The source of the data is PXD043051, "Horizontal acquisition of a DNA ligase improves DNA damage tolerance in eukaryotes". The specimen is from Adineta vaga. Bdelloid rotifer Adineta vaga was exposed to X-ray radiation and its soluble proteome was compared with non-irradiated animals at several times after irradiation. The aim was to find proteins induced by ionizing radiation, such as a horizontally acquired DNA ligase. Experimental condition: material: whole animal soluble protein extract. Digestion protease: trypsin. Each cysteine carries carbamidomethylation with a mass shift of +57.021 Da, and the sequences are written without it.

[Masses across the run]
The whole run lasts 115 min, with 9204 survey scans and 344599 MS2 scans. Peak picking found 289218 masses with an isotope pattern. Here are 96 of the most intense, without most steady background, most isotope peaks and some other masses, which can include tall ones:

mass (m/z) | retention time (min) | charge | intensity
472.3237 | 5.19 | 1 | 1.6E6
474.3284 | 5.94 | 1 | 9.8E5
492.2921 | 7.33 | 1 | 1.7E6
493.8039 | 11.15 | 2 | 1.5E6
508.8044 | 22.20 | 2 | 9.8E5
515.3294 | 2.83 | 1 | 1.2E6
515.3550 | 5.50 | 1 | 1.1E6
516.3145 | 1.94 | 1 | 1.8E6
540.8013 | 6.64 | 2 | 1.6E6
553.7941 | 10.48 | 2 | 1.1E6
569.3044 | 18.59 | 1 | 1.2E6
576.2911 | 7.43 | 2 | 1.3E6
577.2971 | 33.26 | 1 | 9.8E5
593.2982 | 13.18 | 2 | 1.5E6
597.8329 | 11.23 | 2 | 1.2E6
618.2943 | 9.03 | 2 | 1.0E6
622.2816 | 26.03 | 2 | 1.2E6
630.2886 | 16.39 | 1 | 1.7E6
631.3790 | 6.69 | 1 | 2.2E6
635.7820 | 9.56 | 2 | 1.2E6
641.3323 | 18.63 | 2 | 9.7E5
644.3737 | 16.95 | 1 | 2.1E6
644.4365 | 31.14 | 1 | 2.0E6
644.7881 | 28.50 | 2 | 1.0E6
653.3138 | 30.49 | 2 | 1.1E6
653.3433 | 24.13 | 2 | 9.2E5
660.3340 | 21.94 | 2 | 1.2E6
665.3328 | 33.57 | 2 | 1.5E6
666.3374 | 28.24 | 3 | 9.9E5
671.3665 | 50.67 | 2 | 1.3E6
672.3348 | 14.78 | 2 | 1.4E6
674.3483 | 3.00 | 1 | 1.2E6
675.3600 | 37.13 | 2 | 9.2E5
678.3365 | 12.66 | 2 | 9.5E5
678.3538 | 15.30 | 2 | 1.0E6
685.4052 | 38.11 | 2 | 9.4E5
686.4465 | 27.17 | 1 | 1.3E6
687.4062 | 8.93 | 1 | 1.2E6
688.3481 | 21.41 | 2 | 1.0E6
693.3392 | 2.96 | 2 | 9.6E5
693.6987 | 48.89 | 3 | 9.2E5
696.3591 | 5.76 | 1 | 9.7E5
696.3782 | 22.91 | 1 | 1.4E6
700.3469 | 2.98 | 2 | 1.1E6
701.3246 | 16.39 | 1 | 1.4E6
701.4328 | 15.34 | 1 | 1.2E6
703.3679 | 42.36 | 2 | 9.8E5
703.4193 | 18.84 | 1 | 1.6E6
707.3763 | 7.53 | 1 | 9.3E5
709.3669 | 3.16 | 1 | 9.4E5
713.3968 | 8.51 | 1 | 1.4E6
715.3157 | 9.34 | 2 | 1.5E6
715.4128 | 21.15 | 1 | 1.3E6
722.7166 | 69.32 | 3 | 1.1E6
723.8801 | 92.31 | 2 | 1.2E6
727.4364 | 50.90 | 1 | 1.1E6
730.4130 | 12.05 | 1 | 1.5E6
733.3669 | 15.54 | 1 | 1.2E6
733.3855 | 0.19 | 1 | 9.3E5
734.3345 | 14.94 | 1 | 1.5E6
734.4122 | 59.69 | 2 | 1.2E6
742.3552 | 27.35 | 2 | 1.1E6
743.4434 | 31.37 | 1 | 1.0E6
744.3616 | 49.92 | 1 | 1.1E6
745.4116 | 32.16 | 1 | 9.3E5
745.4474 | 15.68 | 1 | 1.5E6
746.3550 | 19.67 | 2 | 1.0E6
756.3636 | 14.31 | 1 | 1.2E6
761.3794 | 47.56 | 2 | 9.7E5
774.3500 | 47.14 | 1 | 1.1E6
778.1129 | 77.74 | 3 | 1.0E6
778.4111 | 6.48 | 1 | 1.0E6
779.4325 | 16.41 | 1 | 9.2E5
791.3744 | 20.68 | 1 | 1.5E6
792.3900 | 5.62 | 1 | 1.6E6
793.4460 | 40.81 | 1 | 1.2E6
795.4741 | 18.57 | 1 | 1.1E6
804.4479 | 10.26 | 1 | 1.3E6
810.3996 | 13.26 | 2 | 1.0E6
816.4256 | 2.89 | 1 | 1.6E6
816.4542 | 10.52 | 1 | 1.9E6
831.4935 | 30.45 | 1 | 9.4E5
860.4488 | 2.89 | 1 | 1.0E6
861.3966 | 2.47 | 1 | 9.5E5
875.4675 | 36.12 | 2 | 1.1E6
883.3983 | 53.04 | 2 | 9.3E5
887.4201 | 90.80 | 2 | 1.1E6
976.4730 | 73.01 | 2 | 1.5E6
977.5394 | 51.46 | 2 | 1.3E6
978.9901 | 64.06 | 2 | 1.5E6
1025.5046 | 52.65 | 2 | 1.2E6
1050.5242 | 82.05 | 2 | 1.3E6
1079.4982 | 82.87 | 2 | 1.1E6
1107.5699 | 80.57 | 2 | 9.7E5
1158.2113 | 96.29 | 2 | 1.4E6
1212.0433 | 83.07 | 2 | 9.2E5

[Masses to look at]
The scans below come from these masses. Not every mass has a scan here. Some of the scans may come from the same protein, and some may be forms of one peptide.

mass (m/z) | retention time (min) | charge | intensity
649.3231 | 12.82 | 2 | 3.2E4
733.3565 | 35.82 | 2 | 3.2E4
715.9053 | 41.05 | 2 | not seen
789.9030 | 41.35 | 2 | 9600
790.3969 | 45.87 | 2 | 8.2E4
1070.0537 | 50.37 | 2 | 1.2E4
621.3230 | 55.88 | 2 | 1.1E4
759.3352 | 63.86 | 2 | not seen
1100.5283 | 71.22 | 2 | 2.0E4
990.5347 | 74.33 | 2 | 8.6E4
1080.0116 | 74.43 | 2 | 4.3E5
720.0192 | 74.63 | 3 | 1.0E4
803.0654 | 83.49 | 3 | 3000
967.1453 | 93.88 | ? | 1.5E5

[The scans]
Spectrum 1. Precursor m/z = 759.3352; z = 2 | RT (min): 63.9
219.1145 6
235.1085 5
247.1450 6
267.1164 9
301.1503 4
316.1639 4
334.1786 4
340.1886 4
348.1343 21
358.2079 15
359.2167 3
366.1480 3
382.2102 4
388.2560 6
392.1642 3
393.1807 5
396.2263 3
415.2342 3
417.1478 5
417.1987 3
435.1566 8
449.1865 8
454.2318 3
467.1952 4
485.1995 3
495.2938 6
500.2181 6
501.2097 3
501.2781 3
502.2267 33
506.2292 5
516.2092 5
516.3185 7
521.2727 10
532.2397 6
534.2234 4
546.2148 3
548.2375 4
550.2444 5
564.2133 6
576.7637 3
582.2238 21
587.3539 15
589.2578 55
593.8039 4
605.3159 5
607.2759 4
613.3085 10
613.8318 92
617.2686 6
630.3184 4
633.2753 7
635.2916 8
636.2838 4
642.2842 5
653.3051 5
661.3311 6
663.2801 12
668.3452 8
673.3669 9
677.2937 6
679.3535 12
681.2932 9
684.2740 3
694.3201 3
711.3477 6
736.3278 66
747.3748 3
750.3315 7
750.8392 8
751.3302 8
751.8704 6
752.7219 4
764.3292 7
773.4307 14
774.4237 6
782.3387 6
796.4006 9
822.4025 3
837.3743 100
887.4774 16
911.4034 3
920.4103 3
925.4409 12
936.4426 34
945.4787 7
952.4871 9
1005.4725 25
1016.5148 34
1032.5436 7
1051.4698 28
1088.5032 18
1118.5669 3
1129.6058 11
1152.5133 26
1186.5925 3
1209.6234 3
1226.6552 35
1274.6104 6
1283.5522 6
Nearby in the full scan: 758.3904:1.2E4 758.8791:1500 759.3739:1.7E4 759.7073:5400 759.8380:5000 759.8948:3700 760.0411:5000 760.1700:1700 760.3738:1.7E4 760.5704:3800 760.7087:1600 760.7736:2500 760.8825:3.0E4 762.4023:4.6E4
Hits: {"FSMTDVTFSPDDR": 0.99}
Interpreted peaks: 235.1085: b2; 348.1343: b3-18; 366.1480: b3; 417.1987: internal TDVT; 435.1566: internal SMTD; 449.1865: b4-18; 467.1952: b4; 485.1995: y4-17; 502.2267: y4; 564.2133: b5-18; 576.7637: y10^2; 582.2238: b5; 589.2578: y5; 633.2753: y11-18^2; 642.2842: y11^2; 663.2801: b6-18; 681.2932: b6; 736.3278: y6; 750.3315: precursor-18^2; 750.8392: precursor-18^2 M+1; 764.3292: b7-18; 782.3387: b7; 837.3743: y7; 911.4034: b8-18; 936.4426: y8; 1051.4698: y9; 1152.5133: y10; 1283.5522: y11

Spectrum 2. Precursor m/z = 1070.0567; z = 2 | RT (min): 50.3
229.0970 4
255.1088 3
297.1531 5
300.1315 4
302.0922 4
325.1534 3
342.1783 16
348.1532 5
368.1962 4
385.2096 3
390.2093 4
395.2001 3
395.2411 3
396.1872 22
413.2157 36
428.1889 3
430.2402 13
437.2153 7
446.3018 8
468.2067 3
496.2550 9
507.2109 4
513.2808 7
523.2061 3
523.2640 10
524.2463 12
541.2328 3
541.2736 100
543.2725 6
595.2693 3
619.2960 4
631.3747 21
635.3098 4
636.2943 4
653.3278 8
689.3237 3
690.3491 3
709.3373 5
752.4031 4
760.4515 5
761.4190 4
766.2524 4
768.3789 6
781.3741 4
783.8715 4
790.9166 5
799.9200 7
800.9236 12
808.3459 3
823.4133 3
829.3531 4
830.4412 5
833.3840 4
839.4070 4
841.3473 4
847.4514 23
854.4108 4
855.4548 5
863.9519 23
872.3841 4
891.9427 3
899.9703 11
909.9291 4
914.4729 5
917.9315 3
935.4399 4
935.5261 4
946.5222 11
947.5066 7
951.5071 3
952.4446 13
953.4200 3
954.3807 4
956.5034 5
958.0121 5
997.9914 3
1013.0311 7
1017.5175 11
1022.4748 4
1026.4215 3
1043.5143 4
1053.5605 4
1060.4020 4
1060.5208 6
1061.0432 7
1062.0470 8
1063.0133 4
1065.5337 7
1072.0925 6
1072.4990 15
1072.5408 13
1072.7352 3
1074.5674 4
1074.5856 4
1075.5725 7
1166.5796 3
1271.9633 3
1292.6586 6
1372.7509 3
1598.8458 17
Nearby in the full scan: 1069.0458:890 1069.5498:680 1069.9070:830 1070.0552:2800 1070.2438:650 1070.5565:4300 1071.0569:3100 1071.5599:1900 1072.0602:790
Hits: not identified

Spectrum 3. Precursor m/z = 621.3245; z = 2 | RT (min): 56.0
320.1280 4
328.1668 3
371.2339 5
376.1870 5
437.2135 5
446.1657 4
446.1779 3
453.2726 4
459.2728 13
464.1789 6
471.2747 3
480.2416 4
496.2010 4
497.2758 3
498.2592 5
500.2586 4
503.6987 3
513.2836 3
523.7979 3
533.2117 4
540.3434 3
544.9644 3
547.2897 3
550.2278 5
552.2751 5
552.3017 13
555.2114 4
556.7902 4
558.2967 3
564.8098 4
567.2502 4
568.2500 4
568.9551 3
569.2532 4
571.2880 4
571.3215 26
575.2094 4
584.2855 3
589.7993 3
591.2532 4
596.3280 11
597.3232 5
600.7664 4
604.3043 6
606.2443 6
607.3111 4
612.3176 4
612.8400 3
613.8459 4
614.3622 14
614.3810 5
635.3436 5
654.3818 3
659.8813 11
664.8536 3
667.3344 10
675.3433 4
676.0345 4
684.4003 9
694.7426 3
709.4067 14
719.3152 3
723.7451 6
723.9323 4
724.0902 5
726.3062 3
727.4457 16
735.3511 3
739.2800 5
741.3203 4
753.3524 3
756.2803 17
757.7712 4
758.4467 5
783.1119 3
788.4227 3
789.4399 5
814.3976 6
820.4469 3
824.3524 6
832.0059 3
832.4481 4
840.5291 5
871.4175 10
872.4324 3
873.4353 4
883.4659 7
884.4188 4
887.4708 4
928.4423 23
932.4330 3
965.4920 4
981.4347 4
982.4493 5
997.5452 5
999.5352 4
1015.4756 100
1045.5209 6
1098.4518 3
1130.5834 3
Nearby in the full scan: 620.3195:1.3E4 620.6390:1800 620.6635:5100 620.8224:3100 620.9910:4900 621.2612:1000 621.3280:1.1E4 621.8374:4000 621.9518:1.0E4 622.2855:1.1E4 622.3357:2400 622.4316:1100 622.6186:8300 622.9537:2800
Hits: {"LISGGFDYELK": 0.99}
Interpreted peaks: 371.2339: b4; 552.3017: y4; 555.2114: internal FDYE; 612.3176: precursor-18^2; 667.3344: y5; 814.3976: y6; 871.4175: y7; 928.4423: y8; 982.4493: b9; 1015.4756: y9

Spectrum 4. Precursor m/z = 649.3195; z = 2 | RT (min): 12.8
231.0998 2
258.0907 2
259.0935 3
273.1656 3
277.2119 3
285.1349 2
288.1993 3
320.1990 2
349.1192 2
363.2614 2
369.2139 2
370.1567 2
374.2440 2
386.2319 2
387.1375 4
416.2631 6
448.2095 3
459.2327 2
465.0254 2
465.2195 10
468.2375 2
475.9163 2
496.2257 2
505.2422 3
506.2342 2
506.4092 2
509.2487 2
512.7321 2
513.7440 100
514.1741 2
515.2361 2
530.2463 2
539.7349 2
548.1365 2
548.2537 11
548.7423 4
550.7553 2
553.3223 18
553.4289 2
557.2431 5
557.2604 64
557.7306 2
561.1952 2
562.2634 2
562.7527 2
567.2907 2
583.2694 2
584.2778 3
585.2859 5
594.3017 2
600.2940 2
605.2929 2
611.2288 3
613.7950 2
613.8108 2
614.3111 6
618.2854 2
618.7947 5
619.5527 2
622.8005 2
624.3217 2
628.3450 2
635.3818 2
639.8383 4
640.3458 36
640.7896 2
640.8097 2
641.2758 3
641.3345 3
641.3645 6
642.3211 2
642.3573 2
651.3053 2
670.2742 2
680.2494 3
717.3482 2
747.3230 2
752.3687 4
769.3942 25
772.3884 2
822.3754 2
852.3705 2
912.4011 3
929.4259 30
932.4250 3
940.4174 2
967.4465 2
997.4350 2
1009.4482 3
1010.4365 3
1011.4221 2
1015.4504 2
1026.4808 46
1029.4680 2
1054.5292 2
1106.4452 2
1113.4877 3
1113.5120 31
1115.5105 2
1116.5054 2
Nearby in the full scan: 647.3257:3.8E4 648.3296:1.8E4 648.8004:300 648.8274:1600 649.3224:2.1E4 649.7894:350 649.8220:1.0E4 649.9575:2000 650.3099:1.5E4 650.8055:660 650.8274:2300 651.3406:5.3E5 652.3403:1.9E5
Hits: {"AISPCESHQLR": 0.99}
Interpreted peaks: 258.0907: internal PC; 288.1993: y2; 369.2139: b4; 416.2631: y3; 465.2195: y7^2; 513.7440: y8^2; 514.1741: internal CESH; 548.2537: y9-18^2; 548.7423: y9-17^2; 553.3223: y4; 557.2604: y9^2; 562.2634: b10^2; 605.2929: y10-17^2; 611.2288: internal PCESH; 613.7950: y10^2; 640.3458: y5; 640.8097: precursor-17^2; 752.3687: y6-17; 769.3942: y6; 912.4011: y7-17; 929.4259: y7; 1009.4482: y8-17; 1010.4365: b9; 1026.4808: y8; 1113.5120: y9

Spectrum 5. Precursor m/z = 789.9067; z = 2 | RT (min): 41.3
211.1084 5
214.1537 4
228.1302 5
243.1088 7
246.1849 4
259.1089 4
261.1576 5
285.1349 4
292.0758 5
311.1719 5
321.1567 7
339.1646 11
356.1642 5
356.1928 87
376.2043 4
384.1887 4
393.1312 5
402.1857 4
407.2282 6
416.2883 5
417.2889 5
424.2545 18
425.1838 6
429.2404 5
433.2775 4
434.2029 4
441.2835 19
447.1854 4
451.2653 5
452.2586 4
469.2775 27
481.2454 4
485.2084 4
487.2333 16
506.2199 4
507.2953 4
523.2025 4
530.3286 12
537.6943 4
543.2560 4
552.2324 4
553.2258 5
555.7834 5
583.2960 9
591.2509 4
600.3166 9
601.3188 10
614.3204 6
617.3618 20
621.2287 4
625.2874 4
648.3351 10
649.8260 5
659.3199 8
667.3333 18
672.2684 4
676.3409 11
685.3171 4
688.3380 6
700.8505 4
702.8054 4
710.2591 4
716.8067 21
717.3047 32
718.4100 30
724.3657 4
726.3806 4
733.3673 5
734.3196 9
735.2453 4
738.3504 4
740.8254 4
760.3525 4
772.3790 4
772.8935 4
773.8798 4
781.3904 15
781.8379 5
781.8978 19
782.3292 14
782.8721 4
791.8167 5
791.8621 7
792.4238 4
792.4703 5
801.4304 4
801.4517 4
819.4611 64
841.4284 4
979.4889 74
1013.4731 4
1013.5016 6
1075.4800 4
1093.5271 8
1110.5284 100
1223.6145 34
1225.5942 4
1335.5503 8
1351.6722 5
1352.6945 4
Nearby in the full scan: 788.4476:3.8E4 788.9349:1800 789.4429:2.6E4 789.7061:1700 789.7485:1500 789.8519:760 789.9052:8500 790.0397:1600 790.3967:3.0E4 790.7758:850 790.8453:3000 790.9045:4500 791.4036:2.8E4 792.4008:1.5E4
Hits: {"LNQIMCTTSNGLVK": 0.99}
Interpreted peaks: 211.1084: b2-17; 243.1088: internal NQ; 246.1849: y2; 339.1646: b3-17; 356.1928: b3; 416.2883: y4; 441.2835: a4; 451.2653: b4-18; 469.2775: b4; 481.2454: y9-18^2; 487.2333: internal NQIM; 530.3286: y5; 583.2960: b5-17; 600.3166: b5; 617.3618: y6; 667.3333: y12-18^2; 676.3409: y12^2; 718.4100: y7; 733.3673: y13^2; 760.3525: b6; 781.3904: precursor-17^2; 781.8978: precursor-17^2 M+1; 801.4517: y8-18; 819.4611: y8; 979.4889: y9; 1110.5284: y10; 1223.6145: y11; 1351.6722: y12

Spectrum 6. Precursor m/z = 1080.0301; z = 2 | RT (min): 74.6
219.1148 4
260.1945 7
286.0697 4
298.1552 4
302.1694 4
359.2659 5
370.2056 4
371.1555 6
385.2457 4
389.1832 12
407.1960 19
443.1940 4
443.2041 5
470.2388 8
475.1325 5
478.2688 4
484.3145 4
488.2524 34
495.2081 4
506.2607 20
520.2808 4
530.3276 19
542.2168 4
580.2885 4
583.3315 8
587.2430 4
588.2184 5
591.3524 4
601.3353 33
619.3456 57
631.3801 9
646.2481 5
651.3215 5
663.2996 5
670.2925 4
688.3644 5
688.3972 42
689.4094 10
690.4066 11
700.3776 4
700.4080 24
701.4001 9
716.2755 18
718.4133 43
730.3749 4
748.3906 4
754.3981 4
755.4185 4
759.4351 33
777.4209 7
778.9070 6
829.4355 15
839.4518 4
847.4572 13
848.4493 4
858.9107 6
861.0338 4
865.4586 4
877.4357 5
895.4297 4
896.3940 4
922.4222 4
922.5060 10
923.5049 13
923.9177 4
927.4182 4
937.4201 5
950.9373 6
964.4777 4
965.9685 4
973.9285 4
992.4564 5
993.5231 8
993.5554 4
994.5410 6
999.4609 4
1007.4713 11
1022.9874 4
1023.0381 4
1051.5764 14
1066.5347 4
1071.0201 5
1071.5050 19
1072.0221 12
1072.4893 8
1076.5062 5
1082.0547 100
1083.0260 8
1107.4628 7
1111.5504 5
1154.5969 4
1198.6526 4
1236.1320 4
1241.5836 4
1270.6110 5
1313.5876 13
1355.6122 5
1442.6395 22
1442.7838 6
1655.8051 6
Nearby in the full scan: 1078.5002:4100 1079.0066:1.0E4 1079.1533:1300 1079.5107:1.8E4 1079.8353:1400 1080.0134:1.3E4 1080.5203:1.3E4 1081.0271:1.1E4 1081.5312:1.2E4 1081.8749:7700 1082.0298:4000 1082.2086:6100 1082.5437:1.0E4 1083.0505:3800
Hits: {"LDDDEQPFFPVTHEVELK via the M+1 peak": 0.35}
Interpreted peaks: 260.1945: y2; 588.2184: b5; 716.2755: b6; 754.3981: y6; 1022.9874: y17^2; 1051.5764: y9; 1071.0201: precursor-17^2; 1107.4628: b9; 1198.6526: y10; 1442.7838: y12

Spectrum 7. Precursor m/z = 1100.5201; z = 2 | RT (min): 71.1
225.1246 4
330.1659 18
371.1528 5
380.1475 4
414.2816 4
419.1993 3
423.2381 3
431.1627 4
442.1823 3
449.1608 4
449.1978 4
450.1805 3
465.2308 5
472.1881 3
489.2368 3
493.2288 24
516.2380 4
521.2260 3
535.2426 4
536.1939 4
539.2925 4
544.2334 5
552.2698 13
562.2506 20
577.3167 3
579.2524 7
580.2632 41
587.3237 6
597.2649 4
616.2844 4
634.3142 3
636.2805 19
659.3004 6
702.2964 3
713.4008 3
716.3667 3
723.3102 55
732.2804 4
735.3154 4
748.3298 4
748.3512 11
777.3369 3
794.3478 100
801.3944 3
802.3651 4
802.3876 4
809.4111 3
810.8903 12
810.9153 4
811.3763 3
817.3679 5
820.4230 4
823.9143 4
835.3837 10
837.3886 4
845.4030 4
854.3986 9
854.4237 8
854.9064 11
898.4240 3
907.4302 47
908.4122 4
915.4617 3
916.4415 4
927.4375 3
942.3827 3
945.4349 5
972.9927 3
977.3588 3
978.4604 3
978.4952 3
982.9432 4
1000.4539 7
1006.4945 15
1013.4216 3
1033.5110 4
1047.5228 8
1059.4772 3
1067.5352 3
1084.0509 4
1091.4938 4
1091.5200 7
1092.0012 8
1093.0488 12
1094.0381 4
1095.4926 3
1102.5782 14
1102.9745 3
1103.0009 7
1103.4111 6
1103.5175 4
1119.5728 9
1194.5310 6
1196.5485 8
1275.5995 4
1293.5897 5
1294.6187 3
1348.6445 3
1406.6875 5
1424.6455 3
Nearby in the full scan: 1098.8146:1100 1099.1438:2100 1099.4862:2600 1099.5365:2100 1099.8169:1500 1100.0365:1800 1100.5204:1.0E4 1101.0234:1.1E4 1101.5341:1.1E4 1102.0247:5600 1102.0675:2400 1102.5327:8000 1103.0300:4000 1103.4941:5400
Hits: {"SIEFSPASDM(ox)LVIASGSCQGK": 0.70, "SIEFSP(ox)ASDMLVIASGSCQGK": 0.15}
Localization is not certain.
Interpreted peaks (first sequence): 330.1659: b3; 371.1528: internal PASD; 579.2524: y5; 636.2805: y6; 723.3102: y7; 794.3478: y8; 907.4302: y9; 927.4375: y18-17^2; 1000.4539: y19^2; 1006.4945: y10; 1091.5200: precursor-18^2; 1092.0012: precursor-17^2; 1119.5728: y11; 1194.5310: b11; 1275.5995: b12-18; 1293.5897: b12; 1406.6875: b13

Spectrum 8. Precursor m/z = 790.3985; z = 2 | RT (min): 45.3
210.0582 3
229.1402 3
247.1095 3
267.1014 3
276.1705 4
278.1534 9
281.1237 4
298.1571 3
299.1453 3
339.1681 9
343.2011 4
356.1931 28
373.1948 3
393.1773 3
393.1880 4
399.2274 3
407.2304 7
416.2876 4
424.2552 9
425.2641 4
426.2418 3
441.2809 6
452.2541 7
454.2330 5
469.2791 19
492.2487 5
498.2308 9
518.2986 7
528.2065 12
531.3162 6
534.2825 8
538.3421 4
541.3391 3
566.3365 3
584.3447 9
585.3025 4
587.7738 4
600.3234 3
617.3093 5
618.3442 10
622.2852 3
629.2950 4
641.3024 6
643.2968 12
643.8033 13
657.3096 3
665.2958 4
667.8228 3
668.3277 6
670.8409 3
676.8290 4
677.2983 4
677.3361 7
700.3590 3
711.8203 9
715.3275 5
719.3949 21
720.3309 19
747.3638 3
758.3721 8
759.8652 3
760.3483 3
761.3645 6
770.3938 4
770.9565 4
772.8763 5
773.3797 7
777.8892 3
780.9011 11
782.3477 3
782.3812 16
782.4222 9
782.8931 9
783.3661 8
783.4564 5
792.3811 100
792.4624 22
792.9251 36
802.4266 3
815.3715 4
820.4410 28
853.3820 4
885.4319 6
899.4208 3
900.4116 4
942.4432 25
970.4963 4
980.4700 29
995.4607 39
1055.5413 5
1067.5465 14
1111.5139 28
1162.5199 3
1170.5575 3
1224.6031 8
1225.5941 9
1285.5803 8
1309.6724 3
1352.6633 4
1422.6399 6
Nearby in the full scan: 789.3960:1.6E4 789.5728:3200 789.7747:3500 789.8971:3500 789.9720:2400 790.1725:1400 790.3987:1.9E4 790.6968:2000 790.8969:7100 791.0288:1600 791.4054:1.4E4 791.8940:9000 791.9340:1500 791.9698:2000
Relative to scan 5, this peptide measures about 0.98 Da heavier. Shared peaks include scan 5's b3, b4, b5, b6 and y4. Moved by the same mass: scan 5's y5 to 531.3162, y6 to 618.3442, y7 to 719.3949, y8 to 820.4410, y9 to 980.4700.
Hits: {"LNQIMCTTSN(deam)GLVK": 0.98}
Interpreted peaks: 339.1681: b3-17; 356.1931: b3; 416.2876: y4; 441.2809: a4; 452.2541: b4-17; 469.2791: b4; 531.3162: y5; 600.3234: b5; 618.3442: y6; 667.8228: y12-18^2; 668.3277: y12-17^2; 676.8290: y12^2; 677.3361: y12^2 M+1; 719.3949: y7; 760.3483: b6; 802.4266: y8-18; 820.4410: y8; 980.4700: y9; 1111.5139: y10; 1224.6031: y11; 1352.6633: y12

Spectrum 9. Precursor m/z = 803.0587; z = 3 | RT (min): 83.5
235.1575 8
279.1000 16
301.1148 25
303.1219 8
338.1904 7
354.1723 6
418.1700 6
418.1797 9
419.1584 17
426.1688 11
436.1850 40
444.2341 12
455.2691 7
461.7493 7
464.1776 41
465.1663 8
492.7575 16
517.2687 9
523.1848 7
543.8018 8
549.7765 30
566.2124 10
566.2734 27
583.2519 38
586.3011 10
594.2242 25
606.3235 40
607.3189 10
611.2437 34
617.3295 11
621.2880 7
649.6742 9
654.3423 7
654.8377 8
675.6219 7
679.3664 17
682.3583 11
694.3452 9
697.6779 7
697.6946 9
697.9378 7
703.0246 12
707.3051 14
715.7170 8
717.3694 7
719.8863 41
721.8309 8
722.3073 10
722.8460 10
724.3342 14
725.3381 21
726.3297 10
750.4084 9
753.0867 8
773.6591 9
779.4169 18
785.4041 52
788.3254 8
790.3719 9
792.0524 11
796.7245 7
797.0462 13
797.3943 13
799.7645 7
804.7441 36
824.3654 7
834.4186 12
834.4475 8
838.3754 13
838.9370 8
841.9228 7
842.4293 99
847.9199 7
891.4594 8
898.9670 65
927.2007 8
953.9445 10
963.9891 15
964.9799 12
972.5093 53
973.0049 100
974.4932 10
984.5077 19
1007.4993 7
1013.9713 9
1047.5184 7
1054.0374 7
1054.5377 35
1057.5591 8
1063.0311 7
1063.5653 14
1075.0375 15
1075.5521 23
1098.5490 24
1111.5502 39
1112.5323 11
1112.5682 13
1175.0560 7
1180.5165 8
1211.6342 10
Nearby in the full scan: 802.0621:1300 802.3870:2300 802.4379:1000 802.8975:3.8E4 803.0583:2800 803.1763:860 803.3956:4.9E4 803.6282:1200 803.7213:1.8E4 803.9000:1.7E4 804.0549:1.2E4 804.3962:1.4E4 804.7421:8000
Hits: {"ANDYFINMNIINPHALPMYR": 0.99}
Interpreted peaks: 279.1000: internal DY; 301.1148: b3; 426.1688: internal DYF; 436.1850: a4; 444.2341: y7^2; 464.1776: b4; 492.7575: y8^2; 549.7765: y9^2; 566.2734: y4; 583.2519: a5; 594.2242: b5-17; 606.3235: y10^2; 611.2437: b5; 654.3423: y11-17^2; 679.3664: y5; 703.0246: y17^3; 707.3051: b6-17; 719.8863: y12^2; 724.3342: b6; 750.4084: y6; 785.4041: y13^2; 797.0462: precursor-18^3; 797.3943: precursor-17^3; 838.3754: b7; 842.4293: y14^2; 898.9670: y15^2; 963.9891: y16-17^2; 972.5093: y16^2; 973.0049: y16^2 M+1; 984.5077: y8; 1054.0374: y17^2; 1098.5490: y9; 1111.5502: y18^2; 1211.6342: y10

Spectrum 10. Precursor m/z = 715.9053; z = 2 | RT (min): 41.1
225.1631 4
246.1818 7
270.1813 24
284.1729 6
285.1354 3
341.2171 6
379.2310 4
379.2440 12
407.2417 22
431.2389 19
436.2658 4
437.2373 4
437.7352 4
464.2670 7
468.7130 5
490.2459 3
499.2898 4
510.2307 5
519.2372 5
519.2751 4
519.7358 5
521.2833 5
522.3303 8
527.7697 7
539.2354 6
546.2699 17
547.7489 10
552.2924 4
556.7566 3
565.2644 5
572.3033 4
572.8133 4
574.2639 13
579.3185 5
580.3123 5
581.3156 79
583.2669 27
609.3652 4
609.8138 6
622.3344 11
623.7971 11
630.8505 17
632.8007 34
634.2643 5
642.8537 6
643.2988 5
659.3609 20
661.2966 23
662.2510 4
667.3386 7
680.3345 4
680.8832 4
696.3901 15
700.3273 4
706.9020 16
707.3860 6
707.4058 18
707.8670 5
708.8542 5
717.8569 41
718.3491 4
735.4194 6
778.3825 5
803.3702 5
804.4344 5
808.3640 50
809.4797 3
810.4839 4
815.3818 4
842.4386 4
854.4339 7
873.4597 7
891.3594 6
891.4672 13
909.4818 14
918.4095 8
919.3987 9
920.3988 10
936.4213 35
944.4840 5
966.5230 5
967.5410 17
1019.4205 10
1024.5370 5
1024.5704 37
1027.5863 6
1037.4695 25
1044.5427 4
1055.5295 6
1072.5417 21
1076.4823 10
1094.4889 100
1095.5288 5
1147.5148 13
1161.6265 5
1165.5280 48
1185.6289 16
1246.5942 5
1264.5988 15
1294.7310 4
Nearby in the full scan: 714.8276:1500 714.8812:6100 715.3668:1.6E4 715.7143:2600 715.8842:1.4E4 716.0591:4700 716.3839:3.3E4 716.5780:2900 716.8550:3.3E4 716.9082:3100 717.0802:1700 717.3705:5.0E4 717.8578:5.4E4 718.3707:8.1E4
Hits: {"IGVHGGTLSSYIVK": 0.99}
Interpreted peaks: 246.1818: y2; 270.1813: b3; 379.2440: a4; 407.2417: b4; 436.2658: a5; 464.2670: b5; 521.2833: b6; 522.3303: y4; 527.7697: b11-18^2; 572.8133: y11-17^2; 581.3156: y11^2; 609.3652: y5; 622.3344: b7; 630.8505: y12^2; 642.8537: b13^2; 659.3609: y13^2; 696.3901: y6; 706.9020: precursor-18^2; 707.3860: precursor-17^2; 707.4058: precursor-18^2 M+1; 735.4194: b8; 804.4344: b9-18; 809.4797: y7; 891.4672: b10-18; 909.4818: b10; 967.5410: y9; 1024.5704: y10; 1044.5427: a11; 1072.5417: b11; 1161.6265: y11; 1185.6289: b12

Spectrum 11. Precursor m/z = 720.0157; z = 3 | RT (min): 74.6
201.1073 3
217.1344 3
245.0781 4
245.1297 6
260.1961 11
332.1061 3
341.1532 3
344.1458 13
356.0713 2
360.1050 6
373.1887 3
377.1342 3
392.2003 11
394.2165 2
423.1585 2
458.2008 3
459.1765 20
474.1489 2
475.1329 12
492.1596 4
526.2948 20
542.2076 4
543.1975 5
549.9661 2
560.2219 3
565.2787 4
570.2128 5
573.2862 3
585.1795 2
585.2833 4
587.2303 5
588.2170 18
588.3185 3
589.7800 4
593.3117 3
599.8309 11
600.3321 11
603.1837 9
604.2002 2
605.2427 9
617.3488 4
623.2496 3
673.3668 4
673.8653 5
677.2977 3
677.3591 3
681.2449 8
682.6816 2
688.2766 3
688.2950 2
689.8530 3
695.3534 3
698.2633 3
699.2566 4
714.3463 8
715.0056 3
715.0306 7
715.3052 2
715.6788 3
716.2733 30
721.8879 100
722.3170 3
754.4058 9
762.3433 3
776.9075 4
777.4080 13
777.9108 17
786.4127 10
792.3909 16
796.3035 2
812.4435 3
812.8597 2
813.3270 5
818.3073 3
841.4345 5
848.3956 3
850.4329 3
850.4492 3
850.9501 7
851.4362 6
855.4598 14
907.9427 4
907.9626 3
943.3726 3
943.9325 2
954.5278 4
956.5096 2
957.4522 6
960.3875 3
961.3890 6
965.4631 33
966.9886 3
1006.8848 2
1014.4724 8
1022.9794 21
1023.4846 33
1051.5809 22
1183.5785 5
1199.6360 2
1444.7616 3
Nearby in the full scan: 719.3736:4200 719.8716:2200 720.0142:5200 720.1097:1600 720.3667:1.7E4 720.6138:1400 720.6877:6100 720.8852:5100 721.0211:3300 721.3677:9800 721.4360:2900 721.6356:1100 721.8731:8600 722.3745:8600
Hits: {"LDDDEQPFFPVTHEVELK": 0.99}
Interpreted peaks: 217.1344: internal PF-28; 245.0781: internal DE; 245.1297: internal PF; 260.1961: y2; 344.1458: b3; 360.1050: internal DDE; 373.1887: internal QPF; 392.2003: internal PFF; 459.1765: b4; 475.1329: internal DDDE; 526.2948: y9^2; 560.2219: a5; 570.2128: b5-18; 588.2170: b5; 588.3185: internal PFFPV; 599.8309: y10^2; 600.3321: y5-17; 617.3488: y5; 673.3668: y11^2; 673.8653: y11^2 M+1; 688.2766: a6; 698.2633: b6-18; 699.2566: b6-17; 714.3463: precursor-17^3; 716.2733: b6; 721.8879: y12^2; 754.4058: y6; 762.3433: b13-18^2; 776.9075: y13-18^2; 777.4080: y13-17^2; 777.9108: y13-17^2 M+1; 796.3035: b7-17; 813.3270: b7; 841.4345: y14-18^2; 850.4329: y14^2; 855.4598: y7; 907.9427: y15^2; 943.3726: b8-17; 954.5278: y8; 960.3875: b8; 965.4631: y16^2; 1014.4724: y17-17^2; 1022.9794: y17^2; 1023.4846: y17^2 M+1; 1051.5809: y9

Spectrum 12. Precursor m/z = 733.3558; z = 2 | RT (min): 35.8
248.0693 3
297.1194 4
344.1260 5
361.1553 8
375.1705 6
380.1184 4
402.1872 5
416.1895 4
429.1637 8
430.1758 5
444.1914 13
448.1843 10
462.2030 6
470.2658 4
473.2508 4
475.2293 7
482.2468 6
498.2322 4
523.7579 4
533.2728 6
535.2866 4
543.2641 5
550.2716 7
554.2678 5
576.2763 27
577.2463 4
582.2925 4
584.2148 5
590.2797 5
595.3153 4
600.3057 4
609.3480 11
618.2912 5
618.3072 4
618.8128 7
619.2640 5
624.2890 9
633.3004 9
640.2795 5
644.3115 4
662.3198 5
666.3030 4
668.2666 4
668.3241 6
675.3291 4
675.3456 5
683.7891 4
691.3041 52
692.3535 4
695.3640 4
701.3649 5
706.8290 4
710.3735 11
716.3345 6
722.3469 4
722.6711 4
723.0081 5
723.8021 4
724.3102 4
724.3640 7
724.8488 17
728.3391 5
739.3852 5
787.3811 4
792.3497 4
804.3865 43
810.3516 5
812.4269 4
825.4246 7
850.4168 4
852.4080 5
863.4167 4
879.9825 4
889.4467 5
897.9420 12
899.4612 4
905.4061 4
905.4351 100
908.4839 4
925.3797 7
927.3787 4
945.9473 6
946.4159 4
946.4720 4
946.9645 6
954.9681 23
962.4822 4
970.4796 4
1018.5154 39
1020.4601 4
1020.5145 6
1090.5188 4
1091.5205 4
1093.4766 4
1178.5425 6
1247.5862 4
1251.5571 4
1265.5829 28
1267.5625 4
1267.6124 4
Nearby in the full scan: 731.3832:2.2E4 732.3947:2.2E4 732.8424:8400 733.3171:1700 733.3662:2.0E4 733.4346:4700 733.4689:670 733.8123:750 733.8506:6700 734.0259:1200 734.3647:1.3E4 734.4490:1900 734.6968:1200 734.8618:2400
Hits: {"TVSCLTIDSNGE(me)R": 0.60, "TVSCLTID(me)SNGER": 0.05, "TVSCLTIDSNGER(me)": 0.05}
Localization is not certain.
Interpreted peaks (first sequence): 248.0693: internal SC; 361.1553: internal SCL; 375.1705: internal CLT; 430.1758: b4-18; 448.1843: b4; 462.2030: internal SCLT; 543.2641: b5-18; 576.2763: y5; 624.2890: y11-18^2; 633.3004: y11^2; 644.3115: b6-18; 662.3198: b6; 691.3041: y6; 724.8488: precursor-17^2; 804.3865: y7; 905.4351: y8; 1018.5154: y9; 1091.5205: b10; 1178.5425: y10; 1247.5862: y11-18; 1265.5829: y11

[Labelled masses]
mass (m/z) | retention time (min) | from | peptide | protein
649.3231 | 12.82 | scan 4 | AISPCESHQLR | WD repeat-containing protein 70 (A0A813YNU0)
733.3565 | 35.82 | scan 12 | TVSCLTIDSNGE(me)R (uncertain) | a variant or close relative of WD repeat-containing protein 70 (A0A813YNU0), if the peptide is right
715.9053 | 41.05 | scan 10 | IGVHGGTLSSYIVK | WD repeat-containing protein 70 (A0A813YNU0)
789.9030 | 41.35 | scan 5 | LNQIMCTTSNGLVK | a variant or close relative of WD repeat-containing protein 70 (A0A813YNU0)
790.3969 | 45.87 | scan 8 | LNQIMCTTSN(deam)GLVK | a variant or close relative of WD repeat-containing protein 70 (A0A813YNU0)
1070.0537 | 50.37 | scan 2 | unassigned | -
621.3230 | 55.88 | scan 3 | LISGGFDYELK | WD repeat-containing protein 70 (A0A813YNU0)
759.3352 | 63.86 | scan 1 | FSMTDVTFSPDDR | WD repeat-containing protein 70 (A0A813YNU0)
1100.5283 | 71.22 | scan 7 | SIEFSPASDM(ox)LVIASGSCQGK (site uncertain) | WD repeat-containing protein 70 (A0A813YNU0)
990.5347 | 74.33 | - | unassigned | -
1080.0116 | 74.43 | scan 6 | LDDDEQPFFPVTHEVELK via the M+1 peak (only a guess) | WD repeat-containing protein 70 (A0A813YNU0), if the peptide is right
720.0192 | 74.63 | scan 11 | LDDDEQPFFPVTHEVELK | WD repeat-containing protein 70 (A0A813YNU0)
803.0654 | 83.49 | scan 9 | ANDYFINMNIINPHALPMYR | WD repeat-containing protein 70 (A0A813YNU0)
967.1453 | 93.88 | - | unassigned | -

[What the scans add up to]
- Scans 1, 3, 4, 5, 7, 8, 9, 10 and 11: 8 peptides of WD repeat-containing protein 70 (EDS130_LOCUS9070, A0A813YNU0, Adineta ricciae) or of its close relatives. Scans 6 and 12 may belong here too.